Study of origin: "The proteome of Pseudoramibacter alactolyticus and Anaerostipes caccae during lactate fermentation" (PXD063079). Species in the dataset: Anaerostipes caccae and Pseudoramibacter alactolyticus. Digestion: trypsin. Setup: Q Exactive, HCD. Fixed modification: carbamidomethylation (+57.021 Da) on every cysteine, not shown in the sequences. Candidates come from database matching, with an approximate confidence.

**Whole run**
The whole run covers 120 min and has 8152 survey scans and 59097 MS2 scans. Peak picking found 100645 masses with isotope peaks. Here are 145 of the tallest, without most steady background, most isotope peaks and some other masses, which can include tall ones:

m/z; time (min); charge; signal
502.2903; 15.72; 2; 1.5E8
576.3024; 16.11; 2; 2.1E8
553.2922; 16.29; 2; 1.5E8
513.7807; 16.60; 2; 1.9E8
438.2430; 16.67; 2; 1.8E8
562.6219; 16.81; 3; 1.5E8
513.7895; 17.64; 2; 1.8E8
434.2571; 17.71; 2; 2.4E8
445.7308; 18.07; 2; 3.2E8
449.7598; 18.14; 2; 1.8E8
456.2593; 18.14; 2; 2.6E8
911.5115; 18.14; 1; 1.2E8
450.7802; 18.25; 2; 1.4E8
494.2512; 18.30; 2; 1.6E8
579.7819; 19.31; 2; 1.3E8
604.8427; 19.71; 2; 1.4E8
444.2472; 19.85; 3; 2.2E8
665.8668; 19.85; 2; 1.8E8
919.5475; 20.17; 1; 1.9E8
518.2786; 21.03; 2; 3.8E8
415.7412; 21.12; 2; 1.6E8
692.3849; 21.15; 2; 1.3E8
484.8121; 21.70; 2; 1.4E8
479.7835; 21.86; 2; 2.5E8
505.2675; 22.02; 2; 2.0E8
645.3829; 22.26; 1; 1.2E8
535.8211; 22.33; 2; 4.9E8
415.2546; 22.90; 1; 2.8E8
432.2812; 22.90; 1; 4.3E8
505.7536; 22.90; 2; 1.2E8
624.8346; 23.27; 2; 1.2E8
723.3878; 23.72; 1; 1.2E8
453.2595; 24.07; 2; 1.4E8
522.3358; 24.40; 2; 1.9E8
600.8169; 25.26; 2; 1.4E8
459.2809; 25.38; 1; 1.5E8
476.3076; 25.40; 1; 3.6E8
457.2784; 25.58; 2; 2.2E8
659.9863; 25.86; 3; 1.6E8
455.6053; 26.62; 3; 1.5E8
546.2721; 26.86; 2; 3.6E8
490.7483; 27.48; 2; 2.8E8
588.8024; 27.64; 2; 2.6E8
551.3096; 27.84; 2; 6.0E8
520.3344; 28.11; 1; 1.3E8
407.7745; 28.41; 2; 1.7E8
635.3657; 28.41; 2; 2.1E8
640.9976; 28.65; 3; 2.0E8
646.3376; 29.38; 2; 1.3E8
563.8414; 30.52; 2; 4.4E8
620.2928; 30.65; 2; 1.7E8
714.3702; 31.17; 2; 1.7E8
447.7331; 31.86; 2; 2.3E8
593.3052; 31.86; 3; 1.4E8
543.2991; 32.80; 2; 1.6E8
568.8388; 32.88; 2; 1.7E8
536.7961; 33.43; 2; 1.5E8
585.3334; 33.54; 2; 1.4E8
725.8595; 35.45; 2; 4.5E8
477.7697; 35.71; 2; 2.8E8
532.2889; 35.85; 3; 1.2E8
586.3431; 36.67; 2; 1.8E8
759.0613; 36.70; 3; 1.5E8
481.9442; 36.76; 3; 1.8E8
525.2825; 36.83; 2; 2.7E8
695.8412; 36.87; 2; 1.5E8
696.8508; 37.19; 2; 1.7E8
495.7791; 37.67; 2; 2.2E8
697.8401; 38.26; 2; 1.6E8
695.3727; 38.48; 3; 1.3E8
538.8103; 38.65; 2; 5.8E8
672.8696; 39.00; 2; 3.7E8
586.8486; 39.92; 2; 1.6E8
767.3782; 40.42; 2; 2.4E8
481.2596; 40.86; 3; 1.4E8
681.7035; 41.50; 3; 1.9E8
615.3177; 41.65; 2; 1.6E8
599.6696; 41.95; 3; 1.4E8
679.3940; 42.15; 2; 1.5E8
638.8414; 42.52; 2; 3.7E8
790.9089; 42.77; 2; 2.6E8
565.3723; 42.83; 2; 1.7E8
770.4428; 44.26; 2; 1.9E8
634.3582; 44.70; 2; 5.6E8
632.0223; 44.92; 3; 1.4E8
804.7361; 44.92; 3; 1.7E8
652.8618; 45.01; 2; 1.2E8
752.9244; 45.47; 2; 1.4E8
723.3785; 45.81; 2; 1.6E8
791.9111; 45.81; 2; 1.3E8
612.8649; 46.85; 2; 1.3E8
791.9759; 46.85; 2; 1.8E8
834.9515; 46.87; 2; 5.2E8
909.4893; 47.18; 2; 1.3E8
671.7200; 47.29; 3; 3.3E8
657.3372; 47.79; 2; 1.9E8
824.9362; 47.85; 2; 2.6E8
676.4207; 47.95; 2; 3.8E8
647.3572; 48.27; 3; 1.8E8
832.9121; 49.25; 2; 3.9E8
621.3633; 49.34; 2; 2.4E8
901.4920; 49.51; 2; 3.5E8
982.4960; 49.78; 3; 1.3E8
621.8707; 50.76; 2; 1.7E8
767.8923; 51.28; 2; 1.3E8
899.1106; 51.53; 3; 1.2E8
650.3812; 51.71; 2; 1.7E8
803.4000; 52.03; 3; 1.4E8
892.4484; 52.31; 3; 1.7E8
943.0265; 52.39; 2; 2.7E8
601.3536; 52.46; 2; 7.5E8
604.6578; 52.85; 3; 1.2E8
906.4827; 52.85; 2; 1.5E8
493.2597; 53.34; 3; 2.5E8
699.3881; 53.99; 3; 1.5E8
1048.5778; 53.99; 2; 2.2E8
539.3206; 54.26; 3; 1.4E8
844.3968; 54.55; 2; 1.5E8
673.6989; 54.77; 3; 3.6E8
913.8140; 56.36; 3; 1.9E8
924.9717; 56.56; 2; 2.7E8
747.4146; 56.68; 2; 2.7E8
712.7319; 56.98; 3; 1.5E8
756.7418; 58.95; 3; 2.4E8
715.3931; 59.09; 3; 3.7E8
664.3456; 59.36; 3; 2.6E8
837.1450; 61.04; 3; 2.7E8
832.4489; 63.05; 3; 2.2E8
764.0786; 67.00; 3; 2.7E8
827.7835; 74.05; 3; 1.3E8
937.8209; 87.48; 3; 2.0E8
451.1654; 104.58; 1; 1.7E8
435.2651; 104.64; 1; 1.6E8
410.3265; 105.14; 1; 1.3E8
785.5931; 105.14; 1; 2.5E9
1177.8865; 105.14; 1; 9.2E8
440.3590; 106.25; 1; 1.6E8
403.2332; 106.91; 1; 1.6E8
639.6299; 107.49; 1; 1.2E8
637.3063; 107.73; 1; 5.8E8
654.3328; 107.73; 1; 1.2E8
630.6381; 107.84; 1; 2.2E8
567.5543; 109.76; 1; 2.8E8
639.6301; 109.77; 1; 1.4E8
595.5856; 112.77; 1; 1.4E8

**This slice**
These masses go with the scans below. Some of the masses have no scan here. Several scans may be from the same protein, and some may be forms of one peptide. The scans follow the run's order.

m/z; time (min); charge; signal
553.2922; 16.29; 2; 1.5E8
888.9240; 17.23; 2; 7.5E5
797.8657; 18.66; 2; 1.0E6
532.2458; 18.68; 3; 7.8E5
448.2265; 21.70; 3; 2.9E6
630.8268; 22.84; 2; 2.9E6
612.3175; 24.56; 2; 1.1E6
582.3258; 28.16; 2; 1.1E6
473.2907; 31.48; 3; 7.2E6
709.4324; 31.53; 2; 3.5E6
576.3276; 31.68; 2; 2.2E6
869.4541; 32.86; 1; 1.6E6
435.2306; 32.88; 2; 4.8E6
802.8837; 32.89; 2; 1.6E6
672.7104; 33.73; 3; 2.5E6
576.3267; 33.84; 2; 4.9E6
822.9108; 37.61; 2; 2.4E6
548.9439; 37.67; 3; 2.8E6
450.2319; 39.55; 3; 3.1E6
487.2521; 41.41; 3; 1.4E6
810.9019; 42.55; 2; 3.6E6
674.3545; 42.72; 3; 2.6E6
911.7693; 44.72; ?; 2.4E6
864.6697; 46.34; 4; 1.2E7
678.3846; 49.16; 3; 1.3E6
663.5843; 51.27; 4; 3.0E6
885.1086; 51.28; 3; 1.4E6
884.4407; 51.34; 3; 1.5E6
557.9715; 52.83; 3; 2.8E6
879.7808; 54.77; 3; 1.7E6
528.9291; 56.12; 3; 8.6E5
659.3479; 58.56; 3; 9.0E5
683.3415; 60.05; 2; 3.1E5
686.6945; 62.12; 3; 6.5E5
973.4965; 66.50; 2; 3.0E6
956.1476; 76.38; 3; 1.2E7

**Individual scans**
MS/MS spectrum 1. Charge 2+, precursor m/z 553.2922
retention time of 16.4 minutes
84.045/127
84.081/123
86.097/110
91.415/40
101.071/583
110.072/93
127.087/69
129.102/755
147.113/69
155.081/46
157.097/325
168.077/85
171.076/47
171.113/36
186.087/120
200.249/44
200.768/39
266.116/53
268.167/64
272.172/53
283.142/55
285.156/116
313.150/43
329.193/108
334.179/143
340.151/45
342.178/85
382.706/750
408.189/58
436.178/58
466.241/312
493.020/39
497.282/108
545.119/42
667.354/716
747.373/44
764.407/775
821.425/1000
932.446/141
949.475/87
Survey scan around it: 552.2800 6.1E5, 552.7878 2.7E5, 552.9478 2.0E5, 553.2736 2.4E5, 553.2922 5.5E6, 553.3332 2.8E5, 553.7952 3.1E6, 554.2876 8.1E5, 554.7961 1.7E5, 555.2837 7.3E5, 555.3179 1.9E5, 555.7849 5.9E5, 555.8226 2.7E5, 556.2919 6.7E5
Shortlist: unassigned

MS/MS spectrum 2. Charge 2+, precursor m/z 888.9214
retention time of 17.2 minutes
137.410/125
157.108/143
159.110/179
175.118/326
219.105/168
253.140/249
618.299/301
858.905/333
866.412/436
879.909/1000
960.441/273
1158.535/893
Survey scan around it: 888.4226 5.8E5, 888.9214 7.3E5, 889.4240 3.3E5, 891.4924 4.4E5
Shortlist:
#1 EFQGRPTPVYHCER as its M+1 isotope - weak, 60%
Protein: Tryptophan synthase beta chain (trpB, B0MDJ5, Anaerostipes caccae), if the peptide is right
Fragment annotation:
ion	m/z
y(1)	175.118
y(7)	960.441
y(9)	1158.535
b(5)	618.299
y(1)-18	157.108
precursor-17(2+)	879.909

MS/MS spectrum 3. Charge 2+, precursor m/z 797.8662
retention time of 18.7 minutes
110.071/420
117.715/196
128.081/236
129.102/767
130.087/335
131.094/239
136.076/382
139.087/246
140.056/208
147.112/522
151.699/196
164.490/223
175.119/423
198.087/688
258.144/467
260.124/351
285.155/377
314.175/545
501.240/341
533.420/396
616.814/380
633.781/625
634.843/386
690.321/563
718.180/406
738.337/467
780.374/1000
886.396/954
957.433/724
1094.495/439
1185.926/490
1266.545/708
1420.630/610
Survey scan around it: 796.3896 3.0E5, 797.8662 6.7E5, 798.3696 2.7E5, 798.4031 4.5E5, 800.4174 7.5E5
Shortlist:
#1 GSALGDHAASMTYGEK - strong, 90%
Protein: Tryptophan synthase beta chain (trpB, B0MDJ5, Anaerostipes caccae)
Fragment annotation:
ion	m/z
y(1)	147.112
y(8)	886.396
y(9)	957.433
y(10)	1094.495
y(12)	1266.545
y(12)(2+)	633.781
y(13)(2+)	690.321
b(6)	501.240
b(9)	780.374
y(1)-18	129.102
y(1)-17	130.087
y(2)-18	258.144
b(3)-18	198.087
immonium H	110.071
immonium Y	136.076

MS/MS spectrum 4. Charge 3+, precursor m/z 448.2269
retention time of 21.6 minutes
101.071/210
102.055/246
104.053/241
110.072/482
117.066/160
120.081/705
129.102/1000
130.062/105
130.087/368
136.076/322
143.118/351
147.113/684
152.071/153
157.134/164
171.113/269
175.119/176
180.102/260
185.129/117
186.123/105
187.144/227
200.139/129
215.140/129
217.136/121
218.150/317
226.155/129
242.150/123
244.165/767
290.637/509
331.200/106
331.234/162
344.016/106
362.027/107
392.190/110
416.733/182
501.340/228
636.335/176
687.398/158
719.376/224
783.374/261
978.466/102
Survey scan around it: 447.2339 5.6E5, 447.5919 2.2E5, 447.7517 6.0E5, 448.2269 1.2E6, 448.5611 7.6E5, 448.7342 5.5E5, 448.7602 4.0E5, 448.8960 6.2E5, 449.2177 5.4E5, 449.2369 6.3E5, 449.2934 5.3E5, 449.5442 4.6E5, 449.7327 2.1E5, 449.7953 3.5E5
Shortlist:
#1 LNHCMGEGLLAK - very strong, 99%
Protein: Tryptophan synthase beta chain (trpB, B0MDJ5, Anaerostipes caccae)
Fragment annotation:
ion	m/z
y(1)	147.113
y(2)	218.150
y(3)	331.234
y(5)	501.340
y(7)	687.398
y(1)-18	129.102
y(1)-17	130.087
a(2)	200.139
immonium E	102.055
immonium M	104.053
immonium H	110.072

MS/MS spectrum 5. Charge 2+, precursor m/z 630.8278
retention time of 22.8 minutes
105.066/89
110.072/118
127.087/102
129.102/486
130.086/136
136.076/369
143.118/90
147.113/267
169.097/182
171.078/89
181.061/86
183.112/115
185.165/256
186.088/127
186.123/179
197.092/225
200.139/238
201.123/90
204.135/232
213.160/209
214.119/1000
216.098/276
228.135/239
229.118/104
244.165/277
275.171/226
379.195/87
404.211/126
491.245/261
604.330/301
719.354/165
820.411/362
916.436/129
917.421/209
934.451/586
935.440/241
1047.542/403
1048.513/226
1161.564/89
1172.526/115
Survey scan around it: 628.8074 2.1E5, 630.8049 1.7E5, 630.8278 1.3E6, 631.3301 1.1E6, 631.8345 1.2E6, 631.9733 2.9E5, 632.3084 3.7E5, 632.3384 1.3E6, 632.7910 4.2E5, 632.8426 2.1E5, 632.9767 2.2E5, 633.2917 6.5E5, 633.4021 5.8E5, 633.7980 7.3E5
Shortlist:
#1 VNLNTDLSEAGK - very strong, 99%
Protein: Ketose-bisphosphate aldolase (ANACAC_03436, B0MII1, Anaerostipes caccae)
Fragment annotation:
ion	m/z
y(1)	147.113
y(2)	204.135
y(3)	275.171
y(4)	404.211
y(5)	491.245
y(6)	604.330
y(7)	719.354
y(8)	820.411
y(9)	934.451
y(10)	1047.542
y(11)	1161.564
b(2)	214.119
y(1)-18	129.102
y(1)-17	130.086
y(9)-18	916.436
y(9)-17	917.421
b(2)-17	197.092
a(2)	186.123
int. LS-18	183.112
int. NL-28	200.139
int. LS	201.123
int. NT	216.098
int. NL	228.135
int. DL	229.118

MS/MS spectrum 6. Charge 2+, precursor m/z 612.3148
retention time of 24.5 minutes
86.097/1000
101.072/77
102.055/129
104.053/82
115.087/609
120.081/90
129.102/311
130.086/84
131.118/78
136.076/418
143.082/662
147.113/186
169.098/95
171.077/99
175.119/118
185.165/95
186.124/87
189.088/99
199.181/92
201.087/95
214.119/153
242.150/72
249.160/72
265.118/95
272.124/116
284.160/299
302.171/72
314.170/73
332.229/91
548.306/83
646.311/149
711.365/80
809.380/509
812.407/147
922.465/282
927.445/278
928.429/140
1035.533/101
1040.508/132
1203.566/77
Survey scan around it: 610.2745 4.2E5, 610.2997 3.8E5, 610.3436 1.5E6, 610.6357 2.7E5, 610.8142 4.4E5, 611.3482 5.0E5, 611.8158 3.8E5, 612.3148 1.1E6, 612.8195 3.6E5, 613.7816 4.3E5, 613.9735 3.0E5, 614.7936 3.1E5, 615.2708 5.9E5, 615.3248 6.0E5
Shortlist:
#1 STLLYEENVR - strong, 90%
Protein: Ketose-bisphosphate aldolase (ANACAC_03436, B0MII1, Anaerostipes caccae)
Fragment annotation:
ion	m/z
y(1)	175.119
y(5)	646.311
y(6)	809.380
y(7)	922.465
b(2)	189.088
b(3)	302.171
b(2)-18	171.077
b(3)-18	284.160
int. NV-28	186.124
int. NV	214.119
immonium L/I	86.097
immonium E	102.055
immonium Y	136.076

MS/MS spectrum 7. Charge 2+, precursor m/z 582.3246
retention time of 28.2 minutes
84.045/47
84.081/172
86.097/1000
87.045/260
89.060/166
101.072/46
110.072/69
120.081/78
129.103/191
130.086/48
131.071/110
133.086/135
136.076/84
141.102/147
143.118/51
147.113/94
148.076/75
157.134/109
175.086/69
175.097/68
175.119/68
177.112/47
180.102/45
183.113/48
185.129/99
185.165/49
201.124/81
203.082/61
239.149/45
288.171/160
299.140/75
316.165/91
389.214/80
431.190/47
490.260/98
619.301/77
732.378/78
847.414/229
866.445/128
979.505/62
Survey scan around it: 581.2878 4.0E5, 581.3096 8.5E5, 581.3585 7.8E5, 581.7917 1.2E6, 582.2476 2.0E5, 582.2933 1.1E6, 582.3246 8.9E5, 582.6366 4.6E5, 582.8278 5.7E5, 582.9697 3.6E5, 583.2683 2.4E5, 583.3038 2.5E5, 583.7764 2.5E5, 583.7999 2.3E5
Shortlist:
#1 ALIGSGYLGGQK - strong, 90%
Protein: Peptidyl-tRNA hydrolase (pth, B0MFR5, Anaerostipes caccae)
Fragment annotation:
ion	m/z
y(1)	147.113
y(4)	389.214
y(9)	866.445
y(10)	979.505
y(10)(2+)	490.260
b(2)	185.129
y(1)-18	129.103
y(1)-17	130.086
a(2)	157.134
immonium Q-17	84.045
immonium K-17	84.081
immonium L/I	86.097
immonium Q	101.072
immonium Y	136.076

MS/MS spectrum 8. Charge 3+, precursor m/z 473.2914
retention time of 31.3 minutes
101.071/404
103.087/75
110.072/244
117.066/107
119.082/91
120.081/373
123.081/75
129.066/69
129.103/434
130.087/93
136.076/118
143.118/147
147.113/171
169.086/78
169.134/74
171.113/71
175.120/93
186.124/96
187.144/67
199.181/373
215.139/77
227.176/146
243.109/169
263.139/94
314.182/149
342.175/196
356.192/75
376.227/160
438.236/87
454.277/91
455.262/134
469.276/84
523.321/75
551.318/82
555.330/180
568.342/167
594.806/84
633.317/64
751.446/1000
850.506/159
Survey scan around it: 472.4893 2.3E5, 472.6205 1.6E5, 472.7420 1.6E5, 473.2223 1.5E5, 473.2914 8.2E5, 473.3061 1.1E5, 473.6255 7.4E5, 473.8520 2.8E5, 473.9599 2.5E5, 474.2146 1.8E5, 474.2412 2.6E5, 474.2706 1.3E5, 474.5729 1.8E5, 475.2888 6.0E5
Shortlist:
#1 ILGANVVPVTHGLK - very strong, 99%
Protein: Tryptophan synthase beta chain (trpB, B0MDJ5, Anaerostipes caccae)
Fragment annotation:
ion	m/z
y(1)	147.113
y(4)	454.277
y(5)	555.330
y(7)	751.446
y(7)(2+)	376.227
y(8)	850.506
b(2)	227.176
b(5)	469.276
b(6)	568.342
b(11)(2+)	551.318
y(1)-18	129.103
y(1)-17	130.087
y(10)-18(2+)	523.321
a(2)	199.181
int. GA-28	101.071
int. GA	129.066
int. LG-28	143.118
int. LG	171.113
int. GAN	243.109
int. GANV	342.175
int. LGAN	356.192
immonium H	110.072

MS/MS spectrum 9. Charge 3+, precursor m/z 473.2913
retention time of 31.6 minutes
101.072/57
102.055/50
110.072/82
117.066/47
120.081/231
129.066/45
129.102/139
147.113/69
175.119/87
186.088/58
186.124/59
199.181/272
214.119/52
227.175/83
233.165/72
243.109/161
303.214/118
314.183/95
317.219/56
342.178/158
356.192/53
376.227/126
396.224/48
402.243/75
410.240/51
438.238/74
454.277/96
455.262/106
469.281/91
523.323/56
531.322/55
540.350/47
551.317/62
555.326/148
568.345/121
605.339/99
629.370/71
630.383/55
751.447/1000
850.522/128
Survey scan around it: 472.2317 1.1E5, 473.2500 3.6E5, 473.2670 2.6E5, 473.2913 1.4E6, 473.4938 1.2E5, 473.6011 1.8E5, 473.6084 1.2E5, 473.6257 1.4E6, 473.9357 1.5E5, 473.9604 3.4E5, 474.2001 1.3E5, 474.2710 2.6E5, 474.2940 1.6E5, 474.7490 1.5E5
Same precursor as scan 8 and at about the same time. The peaks in common include scan 8's b(5), b(6), y(1), y(4), y(5), y(7), y(7)(2+) and y(8).
Shortlist:
#1 ILGANVVPVTHGLK - very strong, 99%
Protein: Tryptophan synthase beta chain (trpB, B0MDJ5, Anaerostipes caccae)
Fragment annotation:
ion	m/z
y(1)	147.113
y(3)	317.219
y(4)	454.277
y(5)	555.326
y(7)	751.447
y(7)(2+)	376.227
y(8)	850.522
b(2)	227.175
b(5)	469.281
b(6)	568.345
y(1)-18	129.102
a(2)	199.181
a(6)	540.350
int. GA-28	101.072
int. GA	129.066
int. AN	186.088
int. NV-28	186.124
int. NV	214.119
int. GAN	243.109
int. GANV	342.178
int. LGAN	356.192
int. NVVP	410.240
int. PVTHGL	605.339
immonium H	110.072

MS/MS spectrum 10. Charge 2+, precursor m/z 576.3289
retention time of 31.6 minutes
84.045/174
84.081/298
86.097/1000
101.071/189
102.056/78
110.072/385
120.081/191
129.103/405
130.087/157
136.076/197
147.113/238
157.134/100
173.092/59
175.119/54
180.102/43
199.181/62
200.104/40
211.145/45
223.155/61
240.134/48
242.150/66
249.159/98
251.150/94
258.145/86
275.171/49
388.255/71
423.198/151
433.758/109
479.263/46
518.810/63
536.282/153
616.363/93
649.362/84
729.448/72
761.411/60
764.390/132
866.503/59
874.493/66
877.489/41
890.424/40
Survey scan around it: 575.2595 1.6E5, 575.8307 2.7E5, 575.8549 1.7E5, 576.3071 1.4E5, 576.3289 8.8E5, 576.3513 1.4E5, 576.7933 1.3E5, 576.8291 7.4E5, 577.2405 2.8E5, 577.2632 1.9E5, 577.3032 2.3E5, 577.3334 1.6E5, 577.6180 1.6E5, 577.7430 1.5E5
Shortlist:
#1 KESQYKLQK - strong, 95%
Protein: DNA polymerase III PolC-type (polC, B0MD54, Anaerostipes caccae)
Fragment annotation:
ion	m/z
y(1)	147.113
y(2)	275.171
y(3)	388.255
b(2)	258.145
b(6)	764.390
y(1)-18	129.103
y(1)-17	130.087
b(2)-18	240.134
immonium E-18	84.045
immonium K-17	84.081
immonium L/I	86.097
immonium Q	101.071
immonium E	102.056
immonium Y	136.076

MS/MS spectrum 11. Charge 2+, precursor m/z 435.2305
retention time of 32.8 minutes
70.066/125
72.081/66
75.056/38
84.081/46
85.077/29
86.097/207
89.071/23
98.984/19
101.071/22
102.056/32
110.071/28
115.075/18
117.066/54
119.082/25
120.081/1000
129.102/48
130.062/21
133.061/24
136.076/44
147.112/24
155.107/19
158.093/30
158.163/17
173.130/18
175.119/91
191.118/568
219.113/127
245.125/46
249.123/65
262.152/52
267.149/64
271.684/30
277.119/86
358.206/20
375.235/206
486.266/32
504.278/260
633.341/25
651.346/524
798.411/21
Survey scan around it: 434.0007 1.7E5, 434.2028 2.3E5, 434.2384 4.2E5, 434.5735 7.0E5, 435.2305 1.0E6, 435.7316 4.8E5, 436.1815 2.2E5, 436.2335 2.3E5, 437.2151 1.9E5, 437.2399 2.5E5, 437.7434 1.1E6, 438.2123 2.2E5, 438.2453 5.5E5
Shortlist:
#1 AFFELSR - very strong, 99%
Protein: Tryptophan synthase beta chain (trpB, B0MDJ5, Anaerostipes caccae)
Fragment annotation:
ion	m/z
y(1)	175.119
y(2)	262.152
y(3)	375.235
y(4)	504.278
y(5)	651.346
y(6)	798.411
b(2)	219.113
y(1)-17	158.093
y(2)-17	245.125
y(3)-17	358.206
y(4)-18	486.266
y(5)-18	633.341
a(2)	191.118
int. FE-28	249.123
int. FE	277.119
immonium L/I	86.097
immonium E	102.056
immonium F	120.081

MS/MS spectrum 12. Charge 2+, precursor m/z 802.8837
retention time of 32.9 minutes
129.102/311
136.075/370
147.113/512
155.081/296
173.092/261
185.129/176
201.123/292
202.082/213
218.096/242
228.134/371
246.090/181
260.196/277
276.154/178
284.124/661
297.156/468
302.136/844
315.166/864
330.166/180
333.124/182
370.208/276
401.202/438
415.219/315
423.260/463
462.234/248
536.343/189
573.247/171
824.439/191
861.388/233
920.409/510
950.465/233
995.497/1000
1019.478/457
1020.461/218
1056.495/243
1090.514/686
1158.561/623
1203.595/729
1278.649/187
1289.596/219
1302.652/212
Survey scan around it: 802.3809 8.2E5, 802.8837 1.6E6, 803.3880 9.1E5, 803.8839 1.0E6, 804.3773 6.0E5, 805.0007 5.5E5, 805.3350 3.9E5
Shortlist:
#1 LSNMYGNCQIYLK as its M+1 isotope - very strong, 99%
Protein: Tryptophan synthase beta chain (trpB, B0MDJ5, Anaerostipes caccae)
Fragment annotation:
ion	m/z
y(1)	147.113
y(2)	260.196
y(3)	423.260
y(4)	536.343
y(6)	824.439
y(8)	995.497
y(9)	1158.561
y(10)	1289.596
b(2)	201.123
b(3)	315.166
y(1)-18	129.102
b(3)-18	297.156
int. SNM	333.124
immonium Y	136.075

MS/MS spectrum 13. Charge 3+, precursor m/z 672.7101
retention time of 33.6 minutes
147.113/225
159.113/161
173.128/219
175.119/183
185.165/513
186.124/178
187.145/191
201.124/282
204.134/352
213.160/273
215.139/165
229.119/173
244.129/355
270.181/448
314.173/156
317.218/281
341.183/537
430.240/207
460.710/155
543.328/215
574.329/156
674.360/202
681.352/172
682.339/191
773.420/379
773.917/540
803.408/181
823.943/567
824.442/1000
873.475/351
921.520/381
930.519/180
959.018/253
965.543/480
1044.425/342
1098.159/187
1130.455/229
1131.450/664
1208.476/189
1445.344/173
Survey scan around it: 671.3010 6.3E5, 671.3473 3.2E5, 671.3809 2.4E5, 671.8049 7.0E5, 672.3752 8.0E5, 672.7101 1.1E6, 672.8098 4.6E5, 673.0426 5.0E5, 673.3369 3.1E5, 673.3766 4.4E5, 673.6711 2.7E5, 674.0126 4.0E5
Shortlist:
#1 VGIVTGGGSGHKPAFIGYIGK as its M+1 isotope - strong, 90%
Protein: DAK1 domain protein (ANACAC_00831, B0MBA4, Anaerostipes caccae)
Fragment annotation:
ion	m/z
y(1)	147.113
y(2)	204.134
y(3)	317.218
y(3)(2+)	159.113
y(9)	965.543
y(16)(2+)	773.420
y(17)(2+)	823.943
y(18)(2+)	873.475
b(3)	270.181
y(2)-18	186.124
b(15)-18(2+)	674.360
y(16)(2+) iso1	773.917
y(17)(2+) iso1	824.442

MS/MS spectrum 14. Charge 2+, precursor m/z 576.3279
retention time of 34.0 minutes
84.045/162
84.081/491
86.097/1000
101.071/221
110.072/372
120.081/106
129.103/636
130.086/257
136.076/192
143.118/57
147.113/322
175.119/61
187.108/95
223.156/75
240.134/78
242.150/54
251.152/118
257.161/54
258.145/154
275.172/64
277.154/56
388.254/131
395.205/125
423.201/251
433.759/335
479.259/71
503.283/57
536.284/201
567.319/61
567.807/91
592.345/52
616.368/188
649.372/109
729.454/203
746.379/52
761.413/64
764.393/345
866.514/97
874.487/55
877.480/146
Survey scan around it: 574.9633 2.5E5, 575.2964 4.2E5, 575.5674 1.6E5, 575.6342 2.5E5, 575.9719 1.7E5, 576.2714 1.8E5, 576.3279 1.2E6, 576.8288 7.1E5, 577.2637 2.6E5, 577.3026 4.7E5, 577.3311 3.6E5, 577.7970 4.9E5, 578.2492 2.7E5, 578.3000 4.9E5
The same precursor as scan 10, but 2 min later. The peaks in common include scan 10's b(2), b(6), y(1), y(2) and y(3).
Shortlist:
#1 KESQYKLQK - very strong, 98%
Protein: DNA polymerase III PolC-type (polC, B0MD54, Anaerostipes caccae)
Fragment annotation:
ion	m/z
y(1)	147.113
y(2)	275.172
y(3)	388.254
b(2)	258.145
b(6)	764.393
b(7)	877.480
y(1)-18	129.103
y(1)-17	130.086
y(2)-18	257.161
b(2)-18	240.134
b(6)-18	746.379
precursor-18(2+)	567.319
precursor-17(2+)	567.807
immonium E-18	84.045
immonium K-17	84.081
immonium L/I	86.097
immonium Q	101.071
immonium Y	136.076

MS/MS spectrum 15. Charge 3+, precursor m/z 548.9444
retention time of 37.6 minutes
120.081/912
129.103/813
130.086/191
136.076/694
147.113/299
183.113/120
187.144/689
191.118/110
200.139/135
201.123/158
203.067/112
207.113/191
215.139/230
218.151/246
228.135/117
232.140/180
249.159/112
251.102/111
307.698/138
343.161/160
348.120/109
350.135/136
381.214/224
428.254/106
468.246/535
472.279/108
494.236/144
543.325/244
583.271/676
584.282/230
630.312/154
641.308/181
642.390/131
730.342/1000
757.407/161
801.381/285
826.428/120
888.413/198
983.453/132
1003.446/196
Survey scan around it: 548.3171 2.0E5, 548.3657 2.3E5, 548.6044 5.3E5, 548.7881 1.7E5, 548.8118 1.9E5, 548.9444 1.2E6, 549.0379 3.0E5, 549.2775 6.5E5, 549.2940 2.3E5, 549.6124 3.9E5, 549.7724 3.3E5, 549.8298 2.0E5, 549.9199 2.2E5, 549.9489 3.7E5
Shortlist:
#1 TLKEAVDSAFDSYAK - very strong, 99%
Protein: Tryptophan synthase beta chain (trpB, B0MDJ5, Anaerostipes caccae)
Fragment annotation:
ion	m/z
y(1)	147.113
y(2)	218.151
y(3)	381.214
y(4)	468.246
y(5)	583.271
y(6)	730.342
y(7)	801.381
y(8)	888.413
y(9)	1003.446
b(2)	215.139
b(4)	472.279
b(6)	642.390
b(7)	757.407
y(1)-18	129.103
y(1)-17	130.086
y(2)-18	200.139
y(2)-17	201.123
b(8)-18	826.428
a(2)	187.144
int. DS	203.067
int. SY	251.102
int. FDS	350.135
int. KEAV	428.254
immonium F	120.081
immonium Y	136.076

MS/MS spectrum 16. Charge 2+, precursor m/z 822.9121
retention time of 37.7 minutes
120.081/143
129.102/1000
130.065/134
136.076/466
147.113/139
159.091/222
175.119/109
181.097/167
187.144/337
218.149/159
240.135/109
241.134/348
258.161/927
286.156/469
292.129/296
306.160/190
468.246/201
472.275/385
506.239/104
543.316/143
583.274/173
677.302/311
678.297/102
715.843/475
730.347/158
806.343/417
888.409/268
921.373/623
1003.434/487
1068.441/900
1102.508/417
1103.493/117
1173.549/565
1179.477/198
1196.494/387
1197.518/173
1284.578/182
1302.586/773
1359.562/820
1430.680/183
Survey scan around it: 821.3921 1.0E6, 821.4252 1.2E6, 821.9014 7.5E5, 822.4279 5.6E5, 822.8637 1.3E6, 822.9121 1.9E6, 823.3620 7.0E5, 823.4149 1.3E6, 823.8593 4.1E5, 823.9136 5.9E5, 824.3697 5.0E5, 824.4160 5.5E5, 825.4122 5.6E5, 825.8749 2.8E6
Same neutral mass as scan 15, at another charge and at about the same time. Shared peaks include scan 15's b(4), y(1), y(2), y(4), y(5), y(6), y(8) and y(9).
Shortlist:
#1 TLKEAVDSAFDSYAK - very strong, 99%
Protein: Tryptophan synthase beta chain (trpB, B0MDJ5, Anaerostipes caccae)
Fragment annotation:
ion	m/z
y(1)	147.113
y(2)	218.149
y(4)	468.246
y(5)	583.274
y(6)	730.347
y(8)	888.409
y(9)	1003.434
y(10)	1102.508
y(11)	1173.549
y(12)	1302.586
y(13)	1430.680
y(13)(2+)	715.843
b(4)	472.275
b(5)	543.316
y(1)-18	129.102
y(12)-18	1284.578
a(2)	187.144
immonium F	120.081
immonium Y	136.076

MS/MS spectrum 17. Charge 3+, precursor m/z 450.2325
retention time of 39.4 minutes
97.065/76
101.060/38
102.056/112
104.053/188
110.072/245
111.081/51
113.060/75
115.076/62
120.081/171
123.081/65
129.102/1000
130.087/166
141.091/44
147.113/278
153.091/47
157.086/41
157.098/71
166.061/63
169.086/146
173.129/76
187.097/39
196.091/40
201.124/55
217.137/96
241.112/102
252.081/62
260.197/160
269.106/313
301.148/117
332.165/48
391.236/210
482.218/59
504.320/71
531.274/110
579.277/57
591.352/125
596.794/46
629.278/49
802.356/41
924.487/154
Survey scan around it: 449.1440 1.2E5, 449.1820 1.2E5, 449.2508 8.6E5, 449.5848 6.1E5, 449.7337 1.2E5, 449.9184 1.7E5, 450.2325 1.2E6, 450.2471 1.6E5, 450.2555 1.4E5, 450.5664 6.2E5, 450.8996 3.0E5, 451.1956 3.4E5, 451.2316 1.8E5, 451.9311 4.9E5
Shortlist:
#1 GVMHGFESIMLK - very strong, 99%
Protein: Tryptophan synthase beta chain (trpB, B0MDJ5, Anaerostipes caccae)
Fragment annotation:
ion	m/z
y(1)	147.113
y(2)	260.197
y(3)	391.236
y(4)	504.320
y(5)	591.352
y(8)	924.487
y(9)(2+)	531.274
y(10)(2+)	596.794
b(2)	157.098
b(5)	482.218
b(6)	629.278
y(1)-17	130.087
a(2)	129.102
int. SI-28	173.129
int. SI	201.124
int. MH-28	241.112
int. MH	269.106
int. SIM	332.165
immonium E	102.056
immonium M	104.053
immonium H	110.072
immonium F	120.081

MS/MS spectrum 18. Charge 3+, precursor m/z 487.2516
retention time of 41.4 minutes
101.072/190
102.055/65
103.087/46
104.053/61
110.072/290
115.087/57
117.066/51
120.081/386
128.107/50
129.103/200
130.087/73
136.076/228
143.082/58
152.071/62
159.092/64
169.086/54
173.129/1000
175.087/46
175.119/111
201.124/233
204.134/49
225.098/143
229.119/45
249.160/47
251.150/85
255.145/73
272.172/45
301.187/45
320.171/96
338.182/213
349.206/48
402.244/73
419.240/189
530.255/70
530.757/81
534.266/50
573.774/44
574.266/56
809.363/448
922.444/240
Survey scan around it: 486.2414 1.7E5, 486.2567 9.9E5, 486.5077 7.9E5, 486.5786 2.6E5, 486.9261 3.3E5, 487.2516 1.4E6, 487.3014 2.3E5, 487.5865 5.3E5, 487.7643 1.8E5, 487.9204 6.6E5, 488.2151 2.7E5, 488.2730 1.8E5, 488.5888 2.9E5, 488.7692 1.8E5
Shortlist:
#1 SIISHLGSMDFPR - very strong, 99%
Protein: Peptidyl-tRNA hydrolase (pth, B0MFR5, Anaerostipes caccae)
Fragment annotation:
ion	m/z
y(1)	175.119
y(2)	272.172
y(3)	419.240
y(4)	534.266
y(7)	809.363
y(8)	922.444
y(9)(2+)	530.255
y(10)(2+)	573.774
b(2)	201.124
y(2)-17	255.145
a(2)	173.129
int. SH	225.098
int. HL	251.150
int. ISH-18	320.171
int. ISH	338.182
immonium M	104.053
immonium H	110.072
immonium F	120.081
y(9)(2+) iso1	530.757

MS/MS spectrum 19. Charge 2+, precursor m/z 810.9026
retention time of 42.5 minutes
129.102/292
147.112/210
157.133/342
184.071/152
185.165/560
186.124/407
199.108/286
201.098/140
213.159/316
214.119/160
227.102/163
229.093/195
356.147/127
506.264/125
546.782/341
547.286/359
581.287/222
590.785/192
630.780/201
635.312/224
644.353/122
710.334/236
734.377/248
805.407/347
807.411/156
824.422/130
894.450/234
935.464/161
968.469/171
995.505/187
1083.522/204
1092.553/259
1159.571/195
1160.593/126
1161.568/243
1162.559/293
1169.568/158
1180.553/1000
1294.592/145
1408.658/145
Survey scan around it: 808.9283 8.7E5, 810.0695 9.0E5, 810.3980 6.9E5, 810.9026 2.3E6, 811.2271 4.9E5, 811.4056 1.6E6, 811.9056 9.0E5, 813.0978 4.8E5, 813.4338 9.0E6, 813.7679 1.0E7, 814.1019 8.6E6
Shortlist:
#1 IVNNPDYAVEDMLK - very strong, 99%
Protein: DAK1 domain protein (ANACAC_00831, B0MBA4, Anaerostipes caccae)
Fragment annotation:
ion	m/z
y(1)	147.112
y(4)	506.264
y(5)	635.312
y(6)	734.377
y(7)	805.407
y(8)	968.469
y(9)	1083.522
y(10)	1180.553
y(10)(2+)	590.785
y(11)	1294.592
y(12)	1408.658
b(2)	213.159
y(1)-18	129.102
y(10)-18	1162.559
a(2)	185.165
int. VN-28	186.124
int. NN-28	201.098
int. VN	214.119
int. NN	229.093

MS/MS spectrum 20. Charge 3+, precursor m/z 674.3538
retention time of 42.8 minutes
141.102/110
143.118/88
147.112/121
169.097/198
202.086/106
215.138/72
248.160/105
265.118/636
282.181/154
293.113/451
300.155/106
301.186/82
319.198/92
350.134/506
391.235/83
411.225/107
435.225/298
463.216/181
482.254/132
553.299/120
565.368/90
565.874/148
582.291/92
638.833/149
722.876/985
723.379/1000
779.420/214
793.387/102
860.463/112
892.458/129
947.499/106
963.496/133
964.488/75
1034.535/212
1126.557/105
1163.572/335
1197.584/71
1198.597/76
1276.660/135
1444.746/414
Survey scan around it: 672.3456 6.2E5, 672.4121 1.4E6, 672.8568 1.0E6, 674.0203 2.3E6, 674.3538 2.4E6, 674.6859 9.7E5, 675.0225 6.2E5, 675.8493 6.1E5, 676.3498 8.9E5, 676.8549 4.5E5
Shortlist:
#1 YEGIIPAIESSHAVAYATK as its M+1 isotope - very strong, 99%
Protein: Tryptophan synthase beta chain (trpB, B0MDJ5, Anaerostipes caccae)
Fragment annotation:
ion	m/z
y(1)	147.112
y(2)	248.160
y(3)	319.198
y(4)	482.254
y(5)	553.299
y(8)	860.463
y(9)	947.499
y(10)	1034.535
y(11)	1163.572
y(11)(2+)	582.291
y(12)	1276.660
y(12)(2+)	638.833
y(14)	1444.746
y(14)(2+)	722.876
y(15)(2+)	779.420
b(2)	293.113
b(3)	350.134
b(4)	463.216
y(3)-18	301.186
a(2)	265.118
a(4)	435.225
int. PA-28	141.102
int. PA	169.097
int. IPA	282.181
int. EGI	300.155
int. PAIE	411.225
y(14)(2+) iso1	723.379

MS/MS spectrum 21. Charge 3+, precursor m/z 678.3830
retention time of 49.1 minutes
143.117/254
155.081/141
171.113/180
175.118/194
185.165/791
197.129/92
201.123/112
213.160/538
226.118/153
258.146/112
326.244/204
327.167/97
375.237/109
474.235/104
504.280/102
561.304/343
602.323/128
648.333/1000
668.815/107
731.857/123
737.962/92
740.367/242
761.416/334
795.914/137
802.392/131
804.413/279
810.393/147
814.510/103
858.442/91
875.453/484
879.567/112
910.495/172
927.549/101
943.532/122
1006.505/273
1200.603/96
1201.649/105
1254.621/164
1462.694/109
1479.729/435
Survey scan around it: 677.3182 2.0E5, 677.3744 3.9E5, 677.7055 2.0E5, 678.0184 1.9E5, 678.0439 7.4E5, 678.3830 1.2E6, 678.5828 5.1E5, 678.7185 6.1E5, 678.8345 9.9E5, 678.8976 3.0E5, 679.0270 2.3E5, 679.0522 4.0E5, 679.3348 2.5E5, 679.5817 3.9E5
Shortlist:
#1 VLLVKPQTFMNLSGESLR as its M+1 isotope - very strong, 99%
Protein: Peptidyl-tRNA hydrolase (pth, B0MFR5, Anaerostipes caccae)
Fragment annotation:
ion	m/z
y(1)	175.118
y(3)	375.237
y(4)	504.280
y(5)	561.304
y(6)	648.333
y(7)	761.416
y(8)	875.453
y(9)	1006.505
y(11)	1254.621
y(13)	1479.729
y(13)(2+)	740.367
y(14)(2+)	804.413
y(16)(2+)	910.495
b(2)	213.160
b(3)	326.244
b(8)	879.567
y(8)-17	858.442
y(13)-17	1462.694
y(13)-17(2+)	731.857
y(14)-17(2+)	795.914
a(2)	185.165
int. LS	201.123
int. PQ	226.118
int. LSG	258.146
int. PQT	327.167
int. PQTF	474.235

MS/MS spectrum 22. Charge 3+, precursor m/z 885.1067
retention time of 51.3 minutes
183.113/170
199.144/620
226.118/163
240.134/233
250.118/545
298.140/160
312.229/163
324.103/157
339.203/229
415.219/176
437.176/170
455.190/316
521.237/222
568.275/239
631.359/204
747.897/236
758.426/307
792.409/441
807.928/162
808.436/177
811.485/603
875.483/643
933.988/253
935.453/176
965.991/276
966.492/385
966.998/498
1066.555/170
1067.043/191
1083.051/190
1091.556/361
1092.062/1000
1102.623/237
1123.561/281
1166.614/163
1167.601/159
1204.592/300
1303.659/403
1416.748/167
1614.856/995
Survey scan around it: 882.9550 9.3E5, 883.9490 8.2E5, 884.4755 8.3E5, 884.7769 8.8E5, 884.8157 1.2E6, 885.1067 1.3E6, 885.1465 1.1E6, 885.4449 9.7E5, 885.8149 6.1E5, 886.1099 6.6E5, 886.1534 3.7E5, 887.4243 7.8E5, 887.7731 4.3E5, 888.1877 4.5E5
Shortlist:
#1 N[Deamidated]YKDSIYCIGSALGPHPFPLM[Oxidation]VR as its M+1 isotope - weak, 50%
#2 NYKDSIYCIGSALGPHPFPLM[Oxidation]VR as its M+2 isotope - very weak, 35%
Deamidation and a 13C precursor both add about 1 Da.
Protein: Tryptophan synthase beta chain (trpB, B0MDJ5, Anaerostipes caccae)
Fragment annotation for the first candidate:
ion	m/z
y(5)	631.359
y(7)	875.483
y(10)	1166.614
y(14)(2+)	747.897
y(17)(2+)	965.991
y(20)(2+)	1123.561
y(7)-64	811.485
y(10)-64	1102.623
y(17)-64(2+)	933.988
y(20)-64(2+)	1091.556
y(17)(2+) iso1	966.492
y(17)(2+) iso2	966.998
y(20)-64(2+) iso1	1092.062

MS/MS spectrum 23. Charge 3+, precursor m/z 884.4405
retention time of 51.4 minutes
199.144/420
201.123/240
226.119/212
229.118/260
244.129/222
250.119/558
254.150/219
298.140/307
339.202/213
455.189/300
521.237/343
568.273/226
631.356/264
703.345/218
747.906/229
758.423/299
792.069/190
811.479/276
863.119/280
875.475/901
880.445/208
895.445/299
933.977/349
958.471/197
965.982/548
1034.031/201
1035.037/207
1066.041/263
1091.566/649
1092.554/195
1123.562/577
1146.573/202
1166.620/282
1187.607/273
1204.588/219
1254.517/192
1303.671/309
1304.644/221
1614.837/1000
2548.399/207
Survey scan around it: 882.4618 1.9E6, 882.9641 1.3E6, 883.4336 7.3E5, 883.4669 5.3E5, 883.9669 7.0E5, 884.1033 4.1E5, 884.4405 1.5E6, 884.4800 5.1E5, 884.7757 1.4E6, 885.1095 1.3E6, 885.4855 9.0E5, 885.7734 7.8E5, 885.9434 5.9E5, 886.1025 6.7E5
Shortlist:
#1 NYKDSIYCIGSALGPHPFPLM[Oxidation]VR - strong, 90%
Protein: Tryptophan synthase beta chain (trpB, B0MDJ5, Anaerostipes caccae)
Fragment annotation:
ion	m/z
y(5)	631.356
y(7)	875.475
y(10)	1166.620
y(14)(2+)	747.906
y(17)(2+)	965.982
y(19)(2+)	1066.041
y(20)(2+)	1123.562
y(21)(2+)	1187.607
y(21)(3+)	792.069
b(4)	521.237
y(7)-64	811.479
y(9)-17	1092.554
y(20)-64(2+)	1091.566
b(6)-18	703.345
a(2)	250.119
int. ALGP	339.202

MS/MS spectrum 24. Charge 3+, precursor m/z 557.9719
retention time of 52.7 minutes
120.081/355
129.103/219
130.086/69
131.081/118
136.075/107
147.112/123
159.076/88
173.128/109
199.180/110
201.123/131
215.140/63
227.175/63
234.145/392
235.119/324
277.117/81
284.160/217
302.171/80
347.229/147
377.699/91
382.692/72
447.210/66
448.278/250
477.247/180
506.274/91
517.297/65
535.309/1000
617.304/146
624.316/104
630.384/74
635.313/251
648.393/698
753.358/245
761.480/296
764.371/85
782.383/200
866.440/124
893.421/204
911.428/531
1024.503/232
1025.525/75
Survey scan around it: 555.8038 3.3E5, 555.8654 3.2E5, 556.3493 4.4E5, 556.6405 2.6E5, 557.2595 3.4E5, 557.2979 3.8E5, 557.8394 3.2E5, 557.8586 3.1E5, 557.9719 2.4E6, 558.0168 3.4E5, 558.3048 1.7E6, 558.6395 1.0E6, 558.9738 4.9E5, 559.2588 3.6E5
Shortlist:
#1 GTPHLEFELLSTLSK - very strong, 99%
Protein: Ketose-bisphosphate aldolase (ANACAC_03436, B0MII1, Anaerostipes caccae)
Fragment annotation:
ion	m/z
y(1)	147.112
y(2)	234.145
y(3)	347.229
y(4)	448.278
y(5)	535.309
y(6)	648.393
y(7)	761.480
b(2)	159.076
b(5)	506.274
b(6)	635.313
b(7)	782.383
b(8)	911.428
b(9)	1024.503
y(1)-18	129.103
y(1)-17	130.086
y(5)-18	517.297
y(6)-18	630.384
b(6)-18	617.304
b(7)-18	764.371
b(7)-18(2+)	382.692
b(8)-18	893.421
b(8)-18(2+)	447.210
a(2)	131.081
int. LS-28	173.128
int. LL-28	199.180
int. LS	201.123
int. TL	215.140
int. LL	227.175
int. PH	235.119
int. EF	277.117
int. LST-18	284.160
int. LST	302.171
int. PHLE	477.247
int. PHLEF	624.316
int. PHLEFE	753.358
immonium F	120.081

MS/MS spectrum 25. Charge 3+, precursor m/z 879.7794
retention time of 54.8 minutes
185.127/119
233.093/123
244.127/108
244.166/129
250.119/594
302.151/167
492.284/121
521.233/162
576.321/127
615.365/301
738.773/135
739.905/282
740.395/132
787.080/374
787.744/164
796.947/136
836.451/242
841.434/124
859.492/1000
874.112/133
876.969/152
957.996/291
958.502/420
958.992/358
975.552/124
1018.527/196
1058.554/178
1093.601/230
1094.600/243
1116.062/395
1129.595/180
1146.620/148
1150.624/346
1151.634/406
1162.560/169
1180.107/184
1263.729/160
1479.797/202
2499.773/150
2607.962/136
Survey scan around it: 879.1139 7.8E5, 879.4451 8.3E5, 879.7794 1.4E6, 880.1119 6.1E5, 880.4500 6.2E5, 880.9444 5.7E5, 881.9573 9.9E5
Shortlist:
#1 NYKDSIYCIGSALGPHPFPLMVR as its M+2 isotope - strong, 90%
Protein: Tryptophan synthase beta chain (trpB, B0MDJ5, Anaerostipes caccae)
Fragment annotation:
ion	m/z
y(5)	615.365
y(7)	859.492
y(9)	1093.601
y(10)	1150.624
y(14)(2+)	739.905
y(17)(2+)	957.996
b(4)	521.233
b(20)(2+)	1116.062
a(2)	250.119
y(17)(2+) iso1	958.502
y(9) iso1	1094.600
y(10) iso1	1151.634

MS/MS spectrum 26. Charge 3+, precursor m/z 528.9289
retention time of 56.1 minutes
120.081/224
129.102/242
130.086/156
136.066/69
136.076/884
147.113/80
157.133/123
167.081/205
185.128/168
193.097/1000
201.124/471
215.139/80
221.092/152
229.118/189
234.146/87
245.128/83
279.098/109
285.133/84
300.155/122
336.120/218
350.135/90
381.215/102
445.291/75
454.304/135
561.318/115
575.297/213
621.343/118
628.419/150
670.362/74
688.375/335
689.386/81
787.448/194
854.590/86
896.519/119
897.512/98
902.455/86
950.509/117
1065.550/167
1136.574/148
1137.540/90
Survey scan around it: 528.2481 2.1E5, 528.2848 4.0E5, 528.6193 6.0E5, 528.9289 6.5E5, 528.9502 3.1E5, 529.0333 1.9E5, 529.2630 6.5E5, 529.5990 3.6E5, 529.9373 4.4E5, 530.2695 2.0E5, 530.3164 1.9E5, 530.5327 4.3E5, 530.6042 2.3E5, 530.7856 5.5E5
Shortlist:
#1 GYDLADYVLGHFSK - very strong, 99%
Protein: Peptidyl-tRNA hydrolase (pth, B0MFR5, Anaerostipes caccae)
Fragment annotation:
ion	m/z
y(1)	147.113
y(2)	234.146
y(3)	381.215
y(5)	575.297
y(6)	688.375
y(7)	787.448
y(8)	950.509
y(9)	1065.550
y(10)	1136.574
b(2)	221.092
b(3)	336.120
y(1)-18	129.102
y(1)-17	130.086
y(6)-18	670.362
a(2)	193.097
int. LA-28	157.133
int. LA	185.128
int. DL-28	201.124
int. DL	229.118
int. YD	279.098
int. HF	285.133
int. DLA	300.155
int. ADY	350.135
immonium F	120.081
immonium Y	136.076

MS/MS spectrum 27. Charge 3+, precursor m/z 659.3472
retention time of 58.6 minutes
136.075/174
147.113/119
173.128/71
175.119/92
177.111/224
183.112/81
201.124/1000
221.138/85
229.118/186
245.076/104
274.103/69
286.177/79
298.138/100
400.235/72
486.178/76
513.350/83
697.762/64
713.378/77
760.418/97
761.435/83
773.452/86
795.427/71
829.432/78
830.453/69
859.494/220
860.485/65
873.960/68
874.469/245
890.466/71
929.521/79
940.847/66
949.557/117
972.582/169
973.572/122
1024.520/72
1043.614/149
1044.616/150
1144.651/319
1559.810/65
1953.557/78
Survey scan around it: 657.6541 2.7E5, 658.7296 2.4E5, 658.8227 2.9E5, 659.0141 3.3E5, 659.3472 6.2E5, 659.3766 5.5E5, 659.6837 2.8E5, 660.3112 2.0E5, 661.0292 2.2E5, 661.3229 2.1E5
Shortlist:
#1 DLSADETVTAIVDKLQEK as its M+1 isotope - strong, 90%
Protein: Electron transfer flavoprotein small subunit (ANACAC_00470, B0MA95, Anaerostipes caccae)
Fragment annotation:
ion	m/z
y(1)	147.113
y(6)	760.418
y(7)	859.494
y(8)	972.582
y(9)	1043.614
y(10)	1144.651
y(15)(2+)	830.453
y(16)(2+)	873.960
b(2)	229.118
b(3)-18	298.138
a(2)	201.124
int. DE	245.076
int. SAD	274.103
int. TAI	286.177
y(9) iso1	1044.616

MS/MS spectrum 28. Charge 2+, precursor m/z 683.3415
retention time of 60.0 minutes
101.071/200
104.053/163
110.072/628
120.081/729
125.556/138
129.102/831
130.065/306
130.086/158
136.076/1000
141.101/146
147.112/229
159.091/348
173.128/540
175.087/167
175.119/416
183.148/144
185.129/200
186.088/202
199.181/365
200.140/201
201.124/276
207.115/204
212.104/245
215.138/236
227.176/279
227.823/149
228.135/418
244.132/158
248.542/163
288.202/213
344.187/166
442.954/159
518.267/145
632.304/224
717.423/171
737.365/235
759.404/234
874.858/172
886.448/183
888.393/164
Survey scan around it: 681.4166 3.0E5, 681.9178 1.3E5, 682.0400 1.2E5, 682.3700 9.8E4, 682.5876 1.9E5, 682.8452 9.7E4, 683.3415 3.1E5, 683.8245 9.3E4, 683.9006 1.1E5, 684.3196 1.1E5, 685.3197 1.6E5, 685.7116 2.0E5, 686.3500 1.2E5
Shortlist: not identified

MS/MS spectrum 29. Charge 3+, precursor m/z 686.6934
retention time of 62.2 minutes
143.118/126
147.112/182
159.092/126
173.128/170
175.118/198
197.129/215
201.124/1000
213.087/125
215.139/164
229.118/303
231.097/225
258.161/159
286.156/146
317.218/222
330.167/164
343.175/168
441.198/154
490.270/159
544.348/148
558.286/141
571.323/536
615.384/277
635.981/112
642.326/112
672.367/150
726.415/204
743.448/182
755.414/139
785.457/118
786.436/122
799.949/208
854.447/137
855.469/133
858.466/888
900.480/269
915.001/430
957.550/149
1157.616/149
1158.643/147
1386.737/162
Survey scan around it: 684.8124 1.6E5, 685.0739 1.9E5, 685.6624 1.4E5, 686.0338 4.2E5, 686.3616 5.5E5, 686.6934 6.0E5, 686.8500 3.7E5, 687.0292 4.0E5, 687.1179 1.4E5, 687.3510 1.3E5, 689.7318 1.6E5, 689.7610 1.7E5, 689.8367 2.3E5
Shortlist:
#1 VWGLADLEDTVDQANIGLK as its M+1 isotope - very strong, 99%
Protein: Electron transfer flavoprotein small subunit (ANACAC_00470, B0MA95, Anaerostipes caccae)
Fragment annotation:
ion	m/z
y(1)	147.112
y(3)	317.218
y(5)	544.348
y(6)	615.384
y(7)	743.448
y(8)	858.466
y(9)	957.550
b(2)	286.156
b(3)	343.175
b(6)	642.326
b(7)	755.414
y(7)-17	726.415
a(2)	258.161
immonium W	159.092

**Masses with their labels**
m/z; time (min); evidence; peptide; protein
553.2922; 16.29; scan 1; no label; -
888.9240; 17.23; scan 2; EFQGRPTPVYHCER as its M+1 isotope (uncertain); trpB, if the peptide is right
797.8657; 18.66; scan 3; GSALGDHAASMTYGEK; trpB
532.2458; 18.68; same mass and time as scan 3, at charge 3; GSALGDHAASMTYGEK; trpB
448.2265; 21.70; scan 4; LNHCMGEGLLAK; trpB
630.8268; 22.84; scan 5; VNLNTDLSEAGK; Ketose-bisphosphate aldolase (B0MII1)
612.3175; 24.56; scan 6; STLLYEENVR; Ketose-bisphosphate aldolase (B0MII1)
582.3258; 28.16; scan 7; ALIGSGYLGGQK; pth
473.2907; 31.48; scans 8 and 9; ILGANVVPVTHGLK; trpB
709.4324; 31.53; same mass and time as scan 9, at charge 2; ILGANVVPVTHGLK; trpB
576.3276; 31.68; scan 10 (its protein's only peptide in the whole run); KESQYKLQK; polC (rests on one peptide)
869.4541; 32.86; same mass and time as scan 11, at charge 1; AFFELSR; trpB
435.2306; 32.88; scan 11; AFFELSR; trpB
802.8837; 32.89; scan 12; LSNMYGNCQIYLK as its M+1 isotope; trpB
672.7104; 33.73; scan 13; VGIVTGGGSGHKPAFIGYIGK as its M+1 isotope; DAK1 domain protein (B0MBA4)
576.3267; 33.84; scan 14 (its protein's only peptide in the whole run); KESQYKLQK; polC (rests on one peptide)
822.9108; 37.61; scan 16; TLKEAVDSAFDSYAK; trpB
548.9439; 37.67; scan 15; TLKEAVDSAFDSYAK; trpB
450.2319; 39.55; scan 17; GVMHGFESIMLK; trpB
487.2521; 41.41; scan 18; SIISHLGSMDFPR; pth
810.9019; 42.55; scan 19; IVNNPDYAVEDMLK; DAK1 domain protein (B0MBA4)
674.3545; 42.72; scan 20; YEGIIPAIESSHAVAYATK as its M+1 isotope; trpB
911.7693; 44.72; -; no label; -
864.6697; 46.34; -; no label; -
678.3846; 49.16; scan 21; VLLVKPQTFMNLSGESLR as its M+1 isotope; pth
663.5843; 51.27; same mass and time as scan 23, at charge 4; NYKDSIYCIGSALGPHPFPLM[Oxidation]VR; trpB
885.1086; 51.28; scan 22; N[Deamidated]YKDSIYCIGSALGPHPFPLM[Oxidation]VR as its M+1 isotope (uncertain); trpB
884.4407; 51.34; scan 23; NYKDSIYCIGSALGPHPFPLM[Oxidation]VR; trpB
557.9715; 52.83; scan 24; GTPHLEFELLSTLSK; Ketose-bisphosphate aldolase (B0MII1)
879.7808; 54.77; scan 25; NYKDSIYCIGSALGPHPFPLMVR as its M+2 isotope; trpB
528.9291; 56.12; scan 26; GYDLADYVLGHFSK; pth
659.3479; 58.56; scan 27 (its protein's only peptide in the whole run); DLSADETVTAIVDKLQEK as its M+1 isotope; Electron transfer flavoprotein small subunit (B0MA95) (rests on one peptide)
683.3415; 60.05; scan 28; no label; -
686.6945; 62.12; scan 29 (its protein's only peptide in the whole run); VWGLADLEDTVDQANIGLK as its M+1 isotope; Electron transfer flavoprotein small subunit (B0MA95) (rests on one peptide)
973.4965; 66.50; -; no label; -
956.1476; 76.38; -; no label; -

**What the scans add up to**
- Scans 3, 4, 8, 9, 11, 12, 15, 16, 17, 20, 22, 23 and 25: 9 peptides of Tryptophan synthase beta chain (trpB, B0MDJ5, Anaerostipes caccae). These scans cover residues 73-85, 97-108, 160-211, 269-296 and 343-368 of its 404 residues. Scan 2 may belong here too.
- Scans 5, 6 and 24: 3 peptides of Ketose-bisphosphate aldolase (ANACAC_03436, B0MII1, Anaerostipes caccae). These scans cover residues 148-157, 225-239 and 269-280 of its 337 residues.
- Scans 7, 18, 21 and 26: 4 peptides of Peptidyl-tRNA hydrolase (pth, B0MFR5, Anaerostipes caccae). These scans cover residues 44-73, 116-128 and 139-152 of its 190 residues.
- Scans 13 and 19: 2 peptides of DAK1 domain protein (ANACAC_00831, B0MBA4, Anaerostipes caccae). These scans cover residues 4-17 and 47-67 of its 351 residues.
- Scans 27 and 29: 2 peptides of Electron transfer flavoprotein small subunit (ANACAC_00470, B0MA95, Anaerostipes caccae). These scans cover residues 204-222 and 245-262 of its 265 residues.